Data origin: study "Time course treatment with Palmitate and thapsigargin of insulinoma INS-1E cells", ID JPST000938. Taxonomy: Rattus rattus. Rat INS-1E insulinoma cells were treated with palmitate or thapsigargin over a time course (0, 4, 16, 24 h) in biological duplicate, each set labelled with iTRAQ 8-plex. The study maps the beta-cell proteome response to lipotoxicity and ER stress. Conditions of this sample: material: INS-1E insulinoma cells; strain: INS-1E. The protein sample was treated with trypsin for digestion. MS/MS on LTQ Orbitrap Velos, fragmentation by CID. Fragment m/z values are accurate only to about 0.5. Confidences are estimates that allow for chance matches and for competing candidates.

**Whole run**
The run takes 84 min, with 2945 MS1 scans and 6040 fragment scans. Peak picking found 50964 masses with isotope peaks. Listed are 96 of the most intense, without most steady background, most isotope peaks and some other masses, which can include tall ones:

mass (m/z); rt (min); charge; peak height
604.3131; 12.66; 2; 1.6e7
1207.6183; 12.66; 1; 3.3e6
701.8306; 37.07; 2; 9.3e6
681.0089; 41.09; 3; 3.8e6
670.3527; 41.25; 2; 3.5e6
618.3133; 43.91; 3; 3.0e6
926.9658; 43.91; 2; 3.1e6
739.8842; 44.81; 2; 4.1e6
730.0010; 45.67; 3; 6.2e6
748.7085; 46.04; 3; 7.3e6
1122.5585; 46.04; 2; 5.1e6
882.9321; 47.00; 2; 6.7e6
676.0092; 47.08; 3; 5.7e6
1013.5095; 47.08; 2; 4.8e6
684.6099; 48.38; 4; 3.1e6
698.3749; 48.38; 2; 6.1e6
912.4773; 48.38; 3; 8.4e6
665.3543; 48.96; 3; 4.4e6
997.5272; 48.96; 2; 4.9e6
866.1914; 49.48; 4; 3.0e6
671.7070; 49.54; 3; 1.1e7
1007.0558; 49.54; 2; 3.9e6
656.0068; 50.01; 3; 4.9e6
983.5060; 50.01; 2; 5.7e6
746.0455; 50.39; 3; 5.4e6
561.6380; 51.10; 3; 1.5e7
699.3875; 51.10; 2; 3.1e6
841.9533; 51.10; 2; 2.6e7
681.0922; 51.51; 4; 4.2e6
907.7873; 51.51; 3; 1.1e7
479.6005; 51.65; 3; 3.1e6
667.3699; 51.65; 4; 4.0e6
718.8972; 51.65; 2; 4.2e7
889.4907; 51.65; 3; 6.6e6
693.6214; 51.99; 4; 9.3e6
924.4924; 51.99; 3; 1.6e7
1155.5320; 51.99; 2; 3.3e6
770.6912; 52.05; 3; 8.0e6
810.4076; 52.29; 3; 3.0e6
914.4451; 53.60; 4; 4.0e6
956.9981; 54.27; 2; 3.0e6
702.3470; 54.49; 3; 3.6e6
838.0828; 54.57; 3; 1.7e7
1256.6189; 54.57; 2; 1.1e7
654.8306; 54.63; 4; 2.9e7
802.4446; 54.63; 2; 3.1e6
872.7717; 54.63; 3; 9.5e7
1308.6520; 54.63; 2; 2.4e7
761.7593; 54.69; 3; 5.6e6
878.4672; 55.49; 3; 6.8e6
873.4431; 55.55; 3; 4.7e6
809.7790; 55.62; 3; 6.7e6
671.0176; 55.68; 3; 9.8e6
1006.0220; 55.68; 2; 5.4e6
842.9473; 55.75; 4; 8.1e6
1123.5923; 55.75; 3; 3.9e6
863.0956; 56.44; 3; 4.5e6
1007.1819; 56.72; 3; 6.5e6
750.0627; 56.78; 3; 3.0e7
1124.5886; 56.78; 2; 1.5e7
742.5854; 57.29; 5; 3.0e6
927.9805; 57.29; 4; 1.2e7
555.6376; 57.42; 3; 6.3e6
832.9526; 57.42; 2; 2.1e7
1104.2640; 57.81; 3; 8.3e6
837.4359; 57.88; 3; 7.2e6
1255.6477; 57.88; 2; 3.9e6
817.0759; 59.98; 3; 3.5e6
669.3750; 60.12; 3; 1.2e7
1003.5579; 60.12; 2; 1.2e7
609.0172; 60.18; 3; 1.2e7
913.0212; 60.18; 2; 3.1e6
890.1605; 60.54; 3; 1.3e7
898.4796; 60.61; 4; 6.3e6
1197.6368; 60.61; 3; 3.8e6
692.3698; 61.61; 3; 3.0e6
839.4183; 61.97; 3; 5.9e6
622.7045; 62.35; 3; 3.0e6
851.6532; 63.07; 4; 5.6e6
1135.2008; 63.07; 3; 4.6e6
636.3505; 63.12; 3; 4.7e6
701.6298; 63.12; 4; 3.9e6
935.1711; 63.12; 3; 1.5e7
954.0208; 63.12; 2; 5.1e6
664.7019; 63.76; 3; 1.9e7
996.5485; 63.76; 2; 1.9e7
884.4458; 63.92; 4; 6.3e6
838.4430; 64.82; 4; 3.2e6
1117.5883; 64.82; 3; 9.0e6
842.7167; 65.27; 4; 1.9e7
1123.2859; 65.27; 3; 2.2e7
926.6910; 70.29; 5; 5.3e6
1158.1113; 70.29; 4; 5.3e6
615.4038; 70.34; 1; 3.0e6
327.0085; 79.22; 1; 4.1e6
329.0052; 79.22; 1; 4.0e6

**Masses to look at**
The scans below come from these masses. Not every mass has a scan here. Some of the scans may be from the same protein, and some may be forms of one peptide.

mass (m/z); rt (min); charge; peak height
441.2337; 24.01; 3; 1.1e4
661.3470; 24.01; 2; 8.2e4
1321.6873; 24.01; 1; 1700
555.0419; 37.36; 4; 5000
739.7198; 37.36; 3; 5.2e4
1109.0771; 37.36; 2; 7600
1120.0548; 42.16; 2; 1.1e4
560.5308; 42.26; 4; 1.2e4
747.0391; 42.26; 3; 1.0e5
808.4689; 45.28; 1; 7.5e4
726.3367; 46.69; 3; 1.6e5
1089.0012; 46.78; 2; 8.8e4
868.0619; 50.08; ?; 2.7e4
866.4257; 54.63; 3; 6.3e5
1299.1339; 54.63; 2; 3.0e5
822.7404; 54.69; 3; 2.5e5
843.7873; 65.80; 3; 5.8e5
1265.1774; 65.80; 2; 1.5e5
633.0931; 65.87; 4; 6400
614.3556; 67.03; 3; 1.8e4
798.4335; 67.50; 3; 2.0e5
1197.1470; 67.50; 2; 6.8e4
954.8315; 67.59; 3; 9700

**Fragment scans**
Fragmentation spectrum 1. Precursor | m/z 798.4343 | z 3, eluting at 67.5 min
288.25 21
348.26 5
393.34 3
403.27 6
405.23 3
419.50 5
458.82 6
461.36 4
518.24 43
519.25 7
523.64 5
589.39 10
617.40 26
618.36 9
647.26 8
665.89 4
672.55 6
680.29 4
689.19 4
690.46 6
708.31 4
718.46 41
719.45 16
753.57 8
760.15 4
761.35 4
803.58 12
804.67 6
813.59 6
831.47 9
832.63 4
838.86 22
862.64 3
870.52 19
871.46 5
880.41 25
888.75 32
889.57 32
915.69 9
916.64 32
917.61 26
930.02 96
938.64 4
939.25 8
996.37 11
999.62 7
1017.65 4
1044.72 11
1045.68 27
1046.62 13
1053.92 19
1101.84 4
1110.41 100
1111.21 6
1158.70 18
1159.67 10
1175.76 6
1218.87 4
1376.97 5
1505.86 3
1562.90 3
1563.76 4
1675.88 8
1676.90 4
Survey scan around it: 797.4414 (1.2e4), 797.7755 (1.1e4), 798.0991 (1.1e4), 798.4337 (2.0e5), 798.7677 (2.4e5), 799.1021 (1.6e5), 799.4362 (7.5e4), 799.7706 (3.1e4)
Interpreted peaks:
1110.41 b17^2
930.02 b14-H2O^2 or b14-NH3^2
518.24 y4
718.46 y6
888.75 b13^2 or y8
916.64 b6
1045.68 b7
617.40 y5
838.86 b12^2
288.25 y2
870.52 y8-H2O
1053.92 b16^2
1158.70 b8
719.45 y6 isotope
1046.62 b7 isotope
803.58 b5
1044.72 b16-H2O^2
996.37 b15^2
589.39 b3
1159.67 b8 isotope
831.47 y7
1675.88 b12
753.57 b10^2
519.25 y4 isotope
999.62 y9-H2O
403.27 y3
672.55 b4-H2O
813.59 y7-H2O
804.67 b5 isotope
690.46 b4
1376.97 b9
665.89 y11-H2O^2
689.19 b9^2
1563.76 b11 isotope
832.63 y7 isotope
1676.90 b12 isotope
938.64 b14^2
1562.90 b11
1505.86 b10
Peptide call: [iTRAQ8plex]-NGLTLIELW[Dioxidation]EGLTVDDIR
Match probability: 90%
Protein: Succinyl-CoA:3-ketoacid coenzyme A transferase 1, mitochondrial (Oxct1, B2GV06, Rattus norvegicus)

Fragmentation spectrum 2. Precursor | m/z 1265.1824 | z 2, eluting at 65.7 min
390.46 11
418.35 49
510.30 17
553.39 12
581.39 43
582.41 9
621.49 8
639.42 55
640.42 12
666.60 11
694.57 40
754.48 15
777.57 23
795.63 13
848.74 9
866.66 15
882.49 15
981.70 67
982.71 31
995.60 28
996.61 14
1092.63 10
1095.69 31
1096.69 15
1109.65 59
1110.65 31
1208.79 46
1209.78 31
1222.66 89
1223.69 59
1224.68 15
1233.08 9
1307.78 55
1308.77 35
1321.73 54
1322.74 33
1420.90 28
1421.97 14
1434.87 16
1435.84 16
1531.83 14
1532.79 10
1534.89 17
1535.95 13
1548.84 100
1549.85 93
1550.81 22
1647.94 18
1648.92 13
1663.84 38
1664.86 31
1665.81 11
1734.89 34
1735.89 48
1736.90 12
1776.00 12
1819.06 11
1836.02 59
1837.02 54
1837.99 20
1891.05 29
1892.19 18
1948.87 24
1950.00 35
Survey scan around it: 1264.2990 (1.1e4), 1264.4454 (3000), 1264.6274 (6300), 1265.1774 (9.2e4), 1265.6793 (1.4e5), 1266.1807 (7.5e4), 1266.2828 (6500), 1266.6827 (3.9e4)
Interpreted peaks:
1548.84 y13
1549.85 y13 isotope
1222.66 y10
981.70 b6
1223.69 y10 isotope
1109.65 y9
1836.02 y16
639.42 y5
1307.78 b9
1321.73 y11
1837.02 y16 isotope
418.35 b1
1208.79 b8
581.39 b2
694.57 b3
1663.84 y14
1308.77 b9 isotope
1734.89 y15
1322.74 y11 isotope
1664.86 y14 isotope
1095.69 b7
1110.65 y9 isotope
1209.78 b8 isotope
982.71 b6 isotope
1891.05 b14
995.60 y8
1420.90 b10
777.57 b4-H2O
1892.19 b14 isotope
1647.94 b12
510.30 y4
1534.89 b11
1434.87 y12
1435.84 y12 isotope
754.48 y6
866.66 b5
1096.69 b7 isotope
882.49 y7
1531.83 y13-NH3
996.61 y8 isotope
1421.97 b10 isotope
795.63 b4
1648.92 b12 isotope
1535.95 b11 isotope
640.42 y5 isotope
553.39 a2
1776.00 b13
390.46 a1
666.60 a3
1532.79 y13-NH3 isotope
1092.63 y9-NH3
582.41 b2 isotope
Peptide call: [iTRAQ8plex]-IYLTADNLVLNLQDESFTR
Match probability: 99%
Protein: Prohibitin-2 (Phb2, Q5XIH7, Rattus norvegicus)

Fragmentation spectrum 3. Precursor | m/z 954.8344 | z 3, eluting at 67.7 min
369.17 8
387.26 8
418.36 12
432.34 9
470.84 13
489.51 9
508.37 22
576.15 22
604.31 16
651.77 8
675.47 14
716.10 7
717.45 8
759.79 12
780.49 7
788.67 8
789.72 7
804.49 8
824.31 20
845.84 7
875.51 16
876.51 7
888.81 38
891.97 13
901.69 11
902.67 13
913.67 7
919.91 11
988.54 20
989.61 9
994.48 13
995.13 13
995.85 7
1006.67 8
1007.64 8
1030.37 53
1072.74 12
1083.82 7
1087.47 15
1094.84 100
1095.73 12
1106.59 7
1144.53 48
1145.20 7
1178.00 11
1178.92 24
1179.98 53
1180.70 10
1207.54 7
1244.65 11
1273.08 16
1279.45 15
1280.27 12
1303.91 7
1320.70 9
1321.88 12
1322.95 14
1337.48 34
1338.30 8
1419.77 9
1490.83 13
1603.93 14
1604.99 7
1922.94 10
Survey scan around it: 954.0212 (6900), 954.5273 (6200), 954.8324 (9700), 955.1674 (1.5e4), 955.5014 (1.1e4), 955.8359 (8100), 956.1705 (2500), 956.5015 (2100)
Interpreted peaks:
1094.84 y14^2
1030.37 y13^2
1179.98 y16^2
1144.53 y15^2
888.81 y10^2
1337.48 y19^2
576.15 b5
508.37 y2
988.54 b9
1273.08 y18^2
875.51 b8
1087.47 b10
675.47 b6
891.97 y19^3
470.84 y3^2
994.48 y12^2
759.79 y8^2
1244.65 y17^2
1178.00 b18^2
1922.94 b17
989.61 b9 isotope
651.77 y6^2
804.49 b7
876.51 b8 isotope
716.10 y7^2
Peptide call: [Acetyl]-M[Oxidation]EGEAVEAIVEESETFIK[iTRAQ8plex]GK[iTRAQ8plex]
Match probability: 99%
Protein: Transcriptional repressor CTCF (Ctcf, Q9R1D1, Rattus norvegicus)

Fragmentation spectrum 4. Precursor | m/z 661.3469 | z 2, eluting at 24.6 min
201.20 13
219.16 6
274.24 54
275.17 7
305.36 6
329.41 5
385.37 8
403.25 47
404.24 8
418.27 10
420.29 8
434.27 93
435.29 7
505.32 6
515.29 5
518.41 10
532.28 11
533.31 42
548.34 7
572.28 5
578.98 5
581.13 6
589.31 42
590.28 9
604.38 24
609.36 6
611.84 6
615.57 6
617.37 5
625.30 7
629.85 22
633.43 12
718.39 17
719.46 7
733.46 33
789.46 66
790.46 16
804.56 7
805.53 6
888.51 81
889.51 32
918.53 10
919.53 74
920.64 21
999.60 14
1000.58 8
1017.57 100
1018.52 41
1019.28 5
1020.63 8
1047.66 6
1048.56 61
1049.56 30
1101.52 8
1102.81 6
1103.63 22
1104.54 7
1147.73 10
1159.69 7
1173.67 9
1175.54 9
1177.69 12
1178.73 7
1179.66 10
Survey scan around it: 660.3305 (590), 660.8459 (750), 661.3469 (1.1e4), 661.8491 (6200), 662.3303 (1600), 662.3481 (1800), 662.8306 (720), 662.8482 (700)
Interpreted peaks:
434.27 b1
888.51 y8
919.53 b6
789.46 y7
1048.56 b7
274.24 y2
403.25 y3
533.31 b2
589.31 y5
733.46 b4
889.51 y8 isotope
1049.56 b7 isotope
604.38 b3
920.64 b6 isotope
718.39 y6
790.46 y7 isotope
518.41 y4
1147.73 b8
590.28 y5 isotope
1020.63 a7
404.24 y3 isotope
804.56 b5
719.46 y6 isotope
435.29 b1 isotope
505.32 a2
515.29 b2-H2O
572.28 y5-NH3
Peptide call: [iTRAQ8plex]-EVAEADEVR
Match probability: 99%
Protein: Plectin (Plec, P30427, Rattus norvegicus)

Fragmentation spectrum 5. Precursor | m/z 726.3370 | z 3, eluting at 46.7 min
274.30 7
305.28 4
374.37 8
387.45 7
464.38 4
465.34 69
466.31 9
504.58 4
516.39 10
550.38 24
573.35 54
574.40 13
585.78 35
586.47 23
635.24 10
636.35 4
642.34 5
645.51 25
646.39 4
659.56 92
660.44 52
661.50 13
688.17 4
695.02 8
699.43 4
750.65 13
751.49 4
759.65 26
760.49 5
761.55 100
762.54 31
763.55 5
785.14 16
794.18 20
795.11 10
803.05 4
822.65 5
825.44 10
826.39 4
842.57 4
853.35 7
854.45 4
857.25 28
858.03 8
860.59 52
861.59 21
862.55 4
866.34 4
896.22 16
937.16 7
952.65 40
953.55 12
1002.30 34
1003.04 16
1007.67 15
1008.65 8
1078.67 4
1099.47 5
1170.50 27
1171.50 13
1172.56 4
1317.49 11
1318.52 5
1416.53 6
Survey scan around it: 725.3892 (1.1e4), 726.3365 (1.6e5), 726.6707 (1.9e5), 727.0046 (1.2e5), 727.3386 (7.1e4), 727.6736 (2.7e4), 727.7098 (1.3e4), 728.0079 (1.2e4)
Interpreted peaks:
761.55 y7
659.56 b8^2
465.34 b1
573.35 y5
860.59 y8
660.44 y6
952.65 b14^2
585.78 b7^2
1002.30 b15^2
762.54 y7 isotope
857.25 y15^2
1170.50 b7
759.65 b10^2
550.38 b6^2
861.59 y8 isotope
794.18 b11-H2O^2
896.22 b13^2
1007.67 y9
574.40 y5 isotope
750.65 b10-H2O^2 or y13^2
661.50 y6 isotope
1171.50 b7 isotope
1317.49 b8
516.39 y4
466.31 b1 isotope
1008.65 y9 isotope
274.30 y2
387.45 y3
1416.53 b9
1099.47 b6
822.65 b12-H2O^2
1318.52 b8 isotope
803.05 b11^2
1078.67 y10
842.57 y8-H2O
504.58 y9^2
Peptide call: [iTRAQ8plex]-C[Carbamidomethyl]PDC[Carbamidomethyl]DM[Oxidation]AFVTSGELVR
Match probability: 99%
Protein: Transcriptional repressor CTCF (Ctcf, Q9R1D1, Rattus norvegicus)

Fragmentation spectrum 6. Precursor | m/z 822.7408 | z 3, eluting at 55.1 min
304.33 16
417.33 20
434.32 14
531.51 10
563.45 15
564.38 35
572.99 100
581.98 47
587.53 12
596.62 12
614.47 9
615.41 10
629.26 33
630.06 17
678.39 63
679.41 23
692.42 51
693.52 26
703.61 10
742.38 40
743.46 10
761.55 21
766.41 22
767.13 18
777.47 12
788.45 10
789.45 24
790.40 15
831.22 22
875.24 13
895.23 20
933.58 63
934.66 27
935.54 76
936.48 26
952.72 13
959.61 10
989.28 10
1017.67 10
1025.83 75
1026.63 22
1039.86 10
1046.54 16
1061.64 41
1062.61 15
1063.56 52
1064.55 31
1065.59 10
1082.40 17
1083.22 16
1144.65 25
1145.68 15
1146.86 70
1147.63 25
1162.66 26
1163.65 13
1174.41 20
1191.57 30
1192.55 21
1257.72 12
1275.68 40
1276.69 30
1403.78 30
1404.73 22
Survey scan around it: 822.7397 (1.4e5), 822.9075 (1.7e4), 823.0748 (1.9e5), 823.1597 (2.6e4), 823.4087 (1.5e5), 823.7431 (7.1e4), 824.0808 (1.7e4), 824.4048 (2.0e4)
Interpreted peaks:
935.54 y7
1025.83 b14^2
1146.86 b16^2
678.39 y5
933.58 b5
1063.56 y8
692.42 b3
581.98 b7^2
1061.64 b6
1275.68 b8
564.38 y4
1064.55 y8 isotope
1276.69 b8 isotope
1403.78 b9
1191.57 y9
934.66 b5 isotope
693.52 b3 isotope
936.48 y7 isotope
1162.66 b7
1144.65 b7-H2O
789.45 y6-NH3
679.41 y5 isotope
831.22 b11^2
1404.73 b9 isotope
766.41 b10^2
1192.55 y9 isotope
895.23 b12^2
417.33 y3
1082.40 b15^2
1046.54 y8-NH3
304.33 y2
563.45 b2
1062.61 b6 isotope
1145.68 b7-H2O isotope
790.40 y6-NH3 isotope
434.32 b1
1163.65 b7 isotope
952.72 y15^2
587.53 y9-H2O^2
1257.72 b8-H2O
596.62 y9^2
777.47 a4
531.51 b6^2
703.61 y11^2
788.45 y6-H2O
Peptide call: [iTRAQ8plex]-EEELQQTLQQEQNM[Oxidation]LER
Match probability: 99%
Protein: Plectin (Plec, P30427, Rattus norvegicus)

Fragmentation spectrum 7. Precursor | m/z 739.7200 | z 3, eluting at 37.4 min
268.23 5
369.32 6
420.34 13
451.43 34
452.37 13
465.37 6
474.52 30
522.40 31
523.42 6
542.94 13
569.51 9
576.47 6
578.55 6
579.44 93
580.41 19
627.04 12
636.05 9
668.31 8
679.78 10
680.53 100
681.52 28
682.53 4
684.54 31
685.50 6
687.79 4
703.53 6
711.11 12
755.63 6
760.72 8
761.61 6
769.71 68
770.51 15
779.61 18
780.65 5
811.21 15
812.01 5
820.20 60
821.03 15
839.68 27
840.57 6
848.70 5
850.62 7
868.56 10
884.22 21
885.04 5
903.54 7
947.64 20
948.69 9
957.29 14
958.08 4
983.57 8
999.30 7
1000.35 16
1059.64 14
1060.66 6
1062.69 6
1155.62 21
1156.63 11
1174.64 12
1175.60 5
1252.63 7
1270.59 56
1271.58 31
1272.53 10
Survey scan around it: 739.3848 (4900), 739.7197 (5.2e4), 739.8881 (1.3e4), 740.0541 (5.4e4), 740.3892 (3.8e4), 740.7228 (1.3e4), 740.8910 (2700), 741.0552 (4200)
Interpreted peaks:
680.53 y4
579.44 y3
769.71 b12^2
820.20 b13^2
1270.59 b9
451.43 y1
684.54 b10^2
1271.58 b9 isotope
522.40 y2
474.52 y7^2
681.52 y4 isotope
884.22 b15^2
1155.62 b8
947.64 y7
580.41 y3 isotope
779.61 y5
811.21 b13-H2O^2
542.94 b7^2
627.04 b9-H2O^2
711.11 b11-H2O^2
1156.63 b8 isotope
868.56 b5
636.05 b9^2
948.69 y7 isotope
569.51 b8-H2O^2
983.57 b6
668.31 b3
1252.63 b9-H2O
850.62 y6
523.42 y2 isotope
578.55 b8^2
1062.69 y8
848.70 b14^2
780.65 y5 isotope
Peptide call: [iTRAQ8plex]-M[Oxidation]SESLDTADPAVTGAK[iTRAQ8plex]
Match probability: 99%
Protein: Ras-related protein Rab-3A (Rab3a, P63012, Rattus norvegicus)

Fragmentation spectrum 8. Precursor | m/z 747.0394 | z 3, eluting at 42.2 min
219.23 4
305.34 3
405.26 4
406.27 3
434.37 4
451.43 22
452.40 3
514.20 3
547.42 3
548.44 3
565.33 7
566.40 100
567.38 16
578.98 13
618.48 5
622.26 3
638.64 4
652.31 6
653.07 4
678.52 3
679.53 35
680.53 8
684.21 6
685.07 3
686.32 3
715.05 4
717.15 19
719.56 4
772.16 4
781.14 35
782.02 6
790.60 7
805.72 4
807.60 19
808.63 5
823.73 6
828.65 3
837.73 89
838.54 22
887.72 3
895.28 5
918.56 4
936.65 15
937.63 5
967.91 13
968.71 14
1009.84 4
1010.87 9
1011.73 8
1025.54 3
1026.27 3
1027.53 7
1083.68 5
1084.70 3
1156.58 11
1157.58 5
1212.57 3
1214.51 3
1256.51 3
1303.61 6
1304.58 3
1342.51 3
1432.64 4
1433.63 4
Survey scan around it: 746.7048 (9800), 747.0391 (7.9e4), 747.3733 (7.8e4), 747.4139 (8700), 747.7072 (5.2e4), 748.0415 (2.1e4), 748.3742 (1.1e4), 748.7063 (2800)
Interpreted peaks:
566.40 y2
837.73 b10^2
679.53 y3
781.14 b9^2
451.43 y1
807.60 y4
717.15 b8^2
567.38 y2 isotope
936.65 y5
578.98 b6^2
1156.58 b6
680.53 y3 isotope
1027.53 b5
790.60 y4-NH3
1303.61 b7
652.31 b7^2
808.63 y4 isotope
1157.58 b6 isotope
1083.68 y6
937.63 y5 isotope
1432.64 b8
918.56 y5-H2O
434.37 y1-NH3
1433.63 b8 isotope
887.72 y9^2
548.44 y2-H2O
1084.70 y6 isotope
1304.58 b7 isotope
452.40 y1 isotope
1025.54 y11^2
Peptide call: [Acetyl]-M[Oxidation]EM[Oxidation]EK[iTRAQ8plex]EFEQIDK[iTRAQ8plex]
Match probability: 99%
Protein: Tyrosine-protein phosphatase non-receptor type 1 (Ptpn1, P20417, Rattus norvegicus)

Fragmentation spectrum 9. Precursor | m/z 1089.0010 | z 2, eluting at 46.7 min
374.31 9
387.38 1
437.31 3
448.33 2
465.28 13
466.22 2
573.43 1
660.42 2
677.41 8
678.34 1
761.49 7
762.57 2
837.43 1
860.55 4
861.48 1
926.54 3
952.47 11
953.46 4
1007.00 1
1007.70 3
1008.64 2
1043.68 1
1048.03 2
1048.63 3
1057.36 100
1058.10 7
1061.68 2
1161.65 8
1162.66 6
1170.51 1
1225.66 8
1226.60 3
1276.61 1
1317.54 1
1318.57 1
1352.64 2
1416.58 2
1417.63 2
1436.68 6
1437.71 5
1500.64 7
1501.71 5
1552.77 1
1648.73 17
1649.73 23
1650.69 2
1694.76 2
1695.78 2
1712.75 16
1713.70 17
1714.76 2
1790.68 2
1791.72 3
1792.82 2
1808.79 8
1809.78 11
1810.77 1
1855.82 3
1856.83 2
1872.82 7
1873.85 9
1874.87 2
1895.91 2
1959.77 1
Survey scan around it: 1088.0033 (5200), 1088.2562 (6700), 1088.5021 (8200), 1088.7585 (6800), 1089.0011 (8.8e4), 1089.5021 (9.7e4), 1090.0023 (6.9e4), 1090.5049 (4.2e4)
Same neutral mass as scan 5, at another charge and at about the same time. Recurring here: scan 5's b8, b9, y3, y5, y6, y7, y8 and y9.
Interpreted peaks:
1713.70 y15 isotope
1712.75 y15
465.28 b1
952.47 b5
677.41 b3
1225.66 y11
761.49 y7
860.55 y8
953.46 b5 isotope
1226.60 y11 isotope
437.31 a1
1791.72 b13 isotope
1007.70 y9
1416.58 b9
660.42 y6
1790.68 b13
762.57 y7 isotope
1008.64 y9 isotope
1694.76 y15-H2O
466.22 b1 isotope
1417.63 b9 isotope
861.48 y8 isotope
678.34 b3 isotope
573.43 y5
1170.51 b7
1317.54 b8
837.43 b4
1318.57 b8 isotope
387.38 y3
Peptide call: [iTRAQ8plex]-C[Carbamidomethyl]PDC[Carbamidomethyl]DM[Oxidation]AFVTSGELVR
Match probability: 99%
Protein: Transcriptional repressor CTCF (Ctcf, Q9R1D1, Rattus norvegicus)

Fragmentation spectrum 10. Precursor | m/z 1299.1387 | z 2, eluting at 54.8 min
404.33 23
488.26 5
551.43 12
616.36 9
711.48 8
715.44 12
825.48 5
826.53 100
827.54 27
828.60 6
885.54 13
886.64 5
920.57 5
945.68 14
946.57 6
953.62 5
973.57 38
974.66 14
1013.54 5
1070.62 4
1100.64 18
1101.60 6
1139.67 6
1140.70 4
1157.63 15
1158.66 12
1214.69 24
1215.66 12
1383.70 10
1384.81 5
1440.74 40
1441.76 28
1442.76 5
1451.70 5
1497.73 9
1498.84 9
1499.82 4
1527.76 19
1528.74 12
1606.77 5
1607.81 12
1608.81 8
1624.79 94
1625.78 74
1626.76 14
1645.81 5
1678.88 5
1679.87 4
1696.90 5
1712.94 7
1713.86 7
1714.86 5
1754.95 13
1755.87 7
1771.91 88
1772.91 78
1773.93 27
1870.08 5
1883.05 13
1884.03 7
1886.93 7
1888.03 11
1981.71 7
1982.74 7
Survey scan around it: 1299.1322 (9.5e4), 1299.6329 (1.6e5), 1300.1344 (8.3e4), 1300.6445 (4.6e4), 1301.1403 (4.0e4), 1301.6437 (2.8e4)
Interpreted peaks:
826.53 b4
1624.79 y15
1771.91 y16
1772.91 y16 isotope
1625.78 y15 isotope
1440.74 y13
973.57 b5
1441.76 y13 isotope
827.54 b4 isotope
1214.69 y11
404.33 b1
1527.76 y14
1100.64 y10
1157.63 b7
974.66 b5 isotope
945.68 a5
1754.95 y16-NH3
1883.05 b14
885.54 y8
715.44 y6
1528.74 y14 isotope
1607.81 y15-NH3
1158.66 b7 isotope
1215.66 y11 isotope
551.43 b2
1383.70 b9
1497.73 b10
1498.84 b10 isotope
616.36 y5
711.48 b3
1608.81 y15-NH3 isotope
1884.03 b14 isotope
1712.94 b12
1713.86 b12 isotope
1755.87 y16-NH3 isotope
1886.93 y17
1101.60 y10 isotope
1139.67 b7-H2O
488.26 y4
1384.81 b9 isotope
1013.54 y9
1606.77 y15-H2O
1140.70 b7-H2O isotope
1070.62 b6
Peptide call: [iTRAQ8plex]-VFC[Carbamidomethyl]DFPSPENSQGIVQTPDR
Match probability: 99%
Protein: GPRIN family member 3 (Gprin3, A0ABK0LZG4, Rattus norvegicus)

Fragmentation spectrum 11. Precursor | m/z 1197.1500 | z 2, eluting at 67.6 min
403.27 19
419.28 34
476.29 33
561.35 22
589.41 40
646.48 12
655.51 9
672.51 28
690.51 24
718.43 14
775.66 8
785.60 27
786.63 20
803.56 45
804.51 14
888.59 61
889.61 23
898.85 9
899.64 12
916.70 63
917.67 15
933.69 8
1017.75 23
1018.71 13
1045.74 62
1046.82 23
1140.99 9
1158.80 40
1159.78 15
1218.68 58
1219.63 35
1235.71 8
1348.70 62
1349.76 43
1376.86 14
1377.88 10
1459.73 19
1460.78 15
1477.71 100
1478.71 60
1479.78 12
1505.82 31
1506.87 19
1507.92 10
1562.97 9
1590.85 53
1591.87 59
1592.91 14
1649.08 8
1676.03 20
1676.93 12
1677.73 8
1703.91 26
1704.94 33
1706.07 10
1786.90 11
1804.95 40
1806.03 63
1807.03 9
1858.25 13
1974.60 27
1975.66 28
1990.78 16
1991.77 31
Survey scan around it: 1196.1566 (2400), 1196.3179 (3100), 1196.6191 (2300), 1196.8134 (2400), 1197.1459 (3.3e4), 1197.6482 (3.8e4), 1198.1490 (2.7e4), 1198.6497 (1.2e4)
Same neutral mass as scan 1, in a different charge state and at about the same time. The peaks in common include scan 1's b7, b8, b9, b10, b11, b12, y3 and y6.
Interpreted peaks:
1477.71 y12
916.70 b6
1045.74 b7
1348.70 y11
888.59 y8
1478.71 y12 isotope
1591.87 y13 isotope
1590.85 y13
803.56 b5
1349.76 y11 isotope
1804.95 y15
589.41 b3
1158.80 b8
419.28 b1
476.29 b2
1704.94 y14 isotope
1505.82 b10
672.51 b4-H2O
785.60 b5-H2O
1703.91 y14
690.51 b4
1046.82 b7 isotope
1017.75 a7 or y9
889.61 y8 isotope
561.35 a3
1676.03 b12
1506.87 b10 isotope
403.27 y3
1459.73 y12-H2O
917.67 b6 isotope
1460.78 y12-H2O isotope
1159.78 b8 isotope
718.43 y6
804.51 b5 isotope
1376.86 b9
1676.93 b12 isotope
899.64 b6-NH3
1786.90 y15-H2O
1377.88 b9 isotope
1562.97 b11
1235.71 y10
775.66 a5
Peptide call: [iTRAQ8plex]-NGLTLIELW[Dioxidation]EGLTVDDIR
Match probability: 90%
Protein: Succinyl-CoA:3-ketoacid coenzyme A transferase 1, mitochondrial (Oxct1, B2GV06, Rattus norvegicus)

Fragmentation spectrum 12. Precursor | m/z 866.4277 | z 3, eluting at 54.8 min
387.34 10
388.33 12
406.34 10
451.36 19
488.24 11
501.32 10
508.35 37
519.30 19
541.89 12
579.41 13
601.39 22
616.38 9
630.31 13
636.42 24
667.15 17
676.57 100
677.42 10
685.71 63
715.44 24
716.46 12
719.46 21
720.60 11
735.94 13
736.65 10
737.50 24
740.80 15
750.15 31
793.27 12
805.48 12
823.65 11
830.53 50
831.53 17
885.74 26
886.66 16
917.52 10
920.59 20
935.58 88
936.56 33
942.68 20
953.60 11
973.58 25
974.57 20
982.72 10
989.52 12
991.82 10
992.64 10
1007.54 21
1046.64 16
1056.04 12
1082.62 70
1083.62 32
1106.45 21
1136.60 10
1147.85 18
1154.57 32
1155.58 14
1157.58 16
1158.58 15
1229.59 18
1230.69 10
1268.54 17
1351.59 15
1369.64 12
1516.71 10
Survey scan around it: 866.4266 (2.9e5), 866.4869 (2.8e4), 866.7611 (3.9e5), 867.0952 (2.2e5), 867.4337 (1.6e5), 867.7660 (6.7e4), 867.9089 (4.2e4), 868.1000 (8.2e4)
Same neutral mass as scan 10, in a different charge state and at about the same time. The peaks in common include scan 10's b5, b7, y4, y5 and y6.
Interpreted peaks:
1154.57 b18^2
885.74 b13^2 or y8
973.58 b5
715.44 y6
1106.45 b17^2
974.57 b5 isotope
1046.64 b16-H2O^2
1157.58 b7
1158.58 b7 isotope
716.46 y6 isotope
793.27 b11^2
488.24 y4
982.72 b15-H2O^2
991.82 b15^2
387.34 y3
616.38 y5
Peptide call: [iTRAQ8plex]-VFC[Carbamidomethyl]DFPSPENSQGIVQTPDR
Match probability: 90%
Protein: GPRIN family member 3 (Gprin3, A0ABK0LZG4, Rattus norvegicus)

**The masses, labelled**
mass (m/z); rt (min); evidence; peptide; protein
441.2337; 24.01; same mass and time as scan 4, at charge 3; [iTRAQ8plex]-EVAEADEVR; Plec
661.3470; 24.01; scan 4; [iTRAQ8plex]-EVAEADEVR; Plec
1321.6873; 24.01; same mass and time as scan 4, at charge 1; [iTRAQ8plex]-EVAEADEVR; Plec
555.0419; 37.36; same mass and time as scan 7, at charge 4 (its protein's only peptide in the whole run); [iTRAQ8plex]-M[Oxidation]SESLDTADPAVTGAK[iTRAQ8plex]; Rab3a (rests on one peptide)
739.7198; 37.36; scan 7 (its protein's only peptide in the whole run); [iTRAQ8plex]-M[Oxidation]SESLDTADPAVTGAK[iTRAQ8plex]; Rab3a (rests on one peptide)
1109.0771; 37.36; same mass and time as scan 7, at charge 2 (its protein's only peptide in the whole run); [iTRAQ8plex]-M[Oxidation]SESLDTADPAVTGAK[iTRAQ8plex]; Rab3a (rests on one peptide)
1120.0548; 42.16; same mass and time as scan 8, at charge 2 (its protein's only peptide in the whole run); [Acetyl]-M[Oxidation]EM[Oxidation]EK[iTRAQ8plex]EFEQIDK[iTRAQ8plex]; Ptpn1 (rests on one peptide)
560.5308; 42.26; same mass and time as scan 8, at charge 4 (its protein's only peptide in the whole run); [Acetyl]-M[Oxidation]EM[Oxidation]EK[iTRAQ8plex]EFEQIDK[iTRAQ8plex]; Ptpn1 (rests on one peptide)
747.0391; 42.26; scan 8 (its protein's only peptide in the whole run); [Acetyl]-M[Oxidation]EM[Oxidation]EK[iTRAQ8plex]EFEQIDK[iTRAQ8plex]; Ptpn1 (rests on one peptide)
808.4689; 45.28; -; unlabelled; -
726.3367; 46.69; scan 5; [iTRAQ8plex]-C[Carbamidomethyl]PDC[Carbamidomethyl]DM[Oxidation]AFVTSGELVR; Ctcf
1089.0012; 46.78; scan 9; [iTRAQ8plex]-C[Carbamidomethyl]PDC[Carbamidomethyl]DM[Oxidation]AFVTSGELVR; Ctcf
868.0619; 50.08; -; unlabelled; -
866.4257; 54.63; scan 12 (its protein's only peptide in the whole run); [iTRAQ8plex]-VFC[Carbamidomethyl]DFPSPENSQGIVQTPDR; Gprin3 (rests on one peptide)
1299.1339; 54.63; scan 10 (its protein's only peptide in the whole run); [iTRAQ8plex]-VFC[Carbamidomethyl]DFPSPENSQGIVQTPDR; Gprin3 (rests on one peptide)
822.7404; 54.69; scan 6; [iTRAQ8plex]-EEELQQTLQQEQNM[Oxidation]LER; Plec
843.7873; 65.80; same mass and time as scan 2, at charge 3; [iTRAQ8plex]-IYLTADNLVLNLQDESFTR; Phb2
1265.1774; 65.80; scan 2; [iTRAQ8plex]-IYLTADNLVLNLQDESFTR; Phb2
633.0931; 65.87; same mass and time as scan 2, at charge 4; [iTRAQ8plex]-IYLTADNLVLNLQDESFTR; Phb2
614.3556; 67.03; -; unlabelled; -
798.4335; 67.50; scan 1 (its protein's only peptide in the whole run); [iTRAQ8plex]-NGLTLIELW[Dioxidation]EGLTVDDIR; Oxct1 (rests on one peptide)
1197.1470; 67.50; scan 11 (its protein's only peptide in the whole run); [iTRAQ8plex]-NGLTLIELW[Dioxidation]EGLTVDDIR; Oxct1 (rests on one peptide)
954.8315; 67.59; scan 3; [Acetyl]-M[Oxidation]EGEAVEAIVEESETFIK[iTRAQ8plex]GK[iTRAQ8plex]; Ctcf

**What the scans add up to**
- Scans 3, 5 and 9: 2 peptides of Transcriptional repressor CTCF (Ctcf, Q9R1D1, Rattus norvegicus). These scans cover residues 1-20 and 324-339 of its 737 residues.
- Scans 4 and 6: 2 peptides of Plectin (Plec, P30427, Rattus norvegicus). These scans cover residues 2202-2218 and 3149-3157 of its 4687 residues.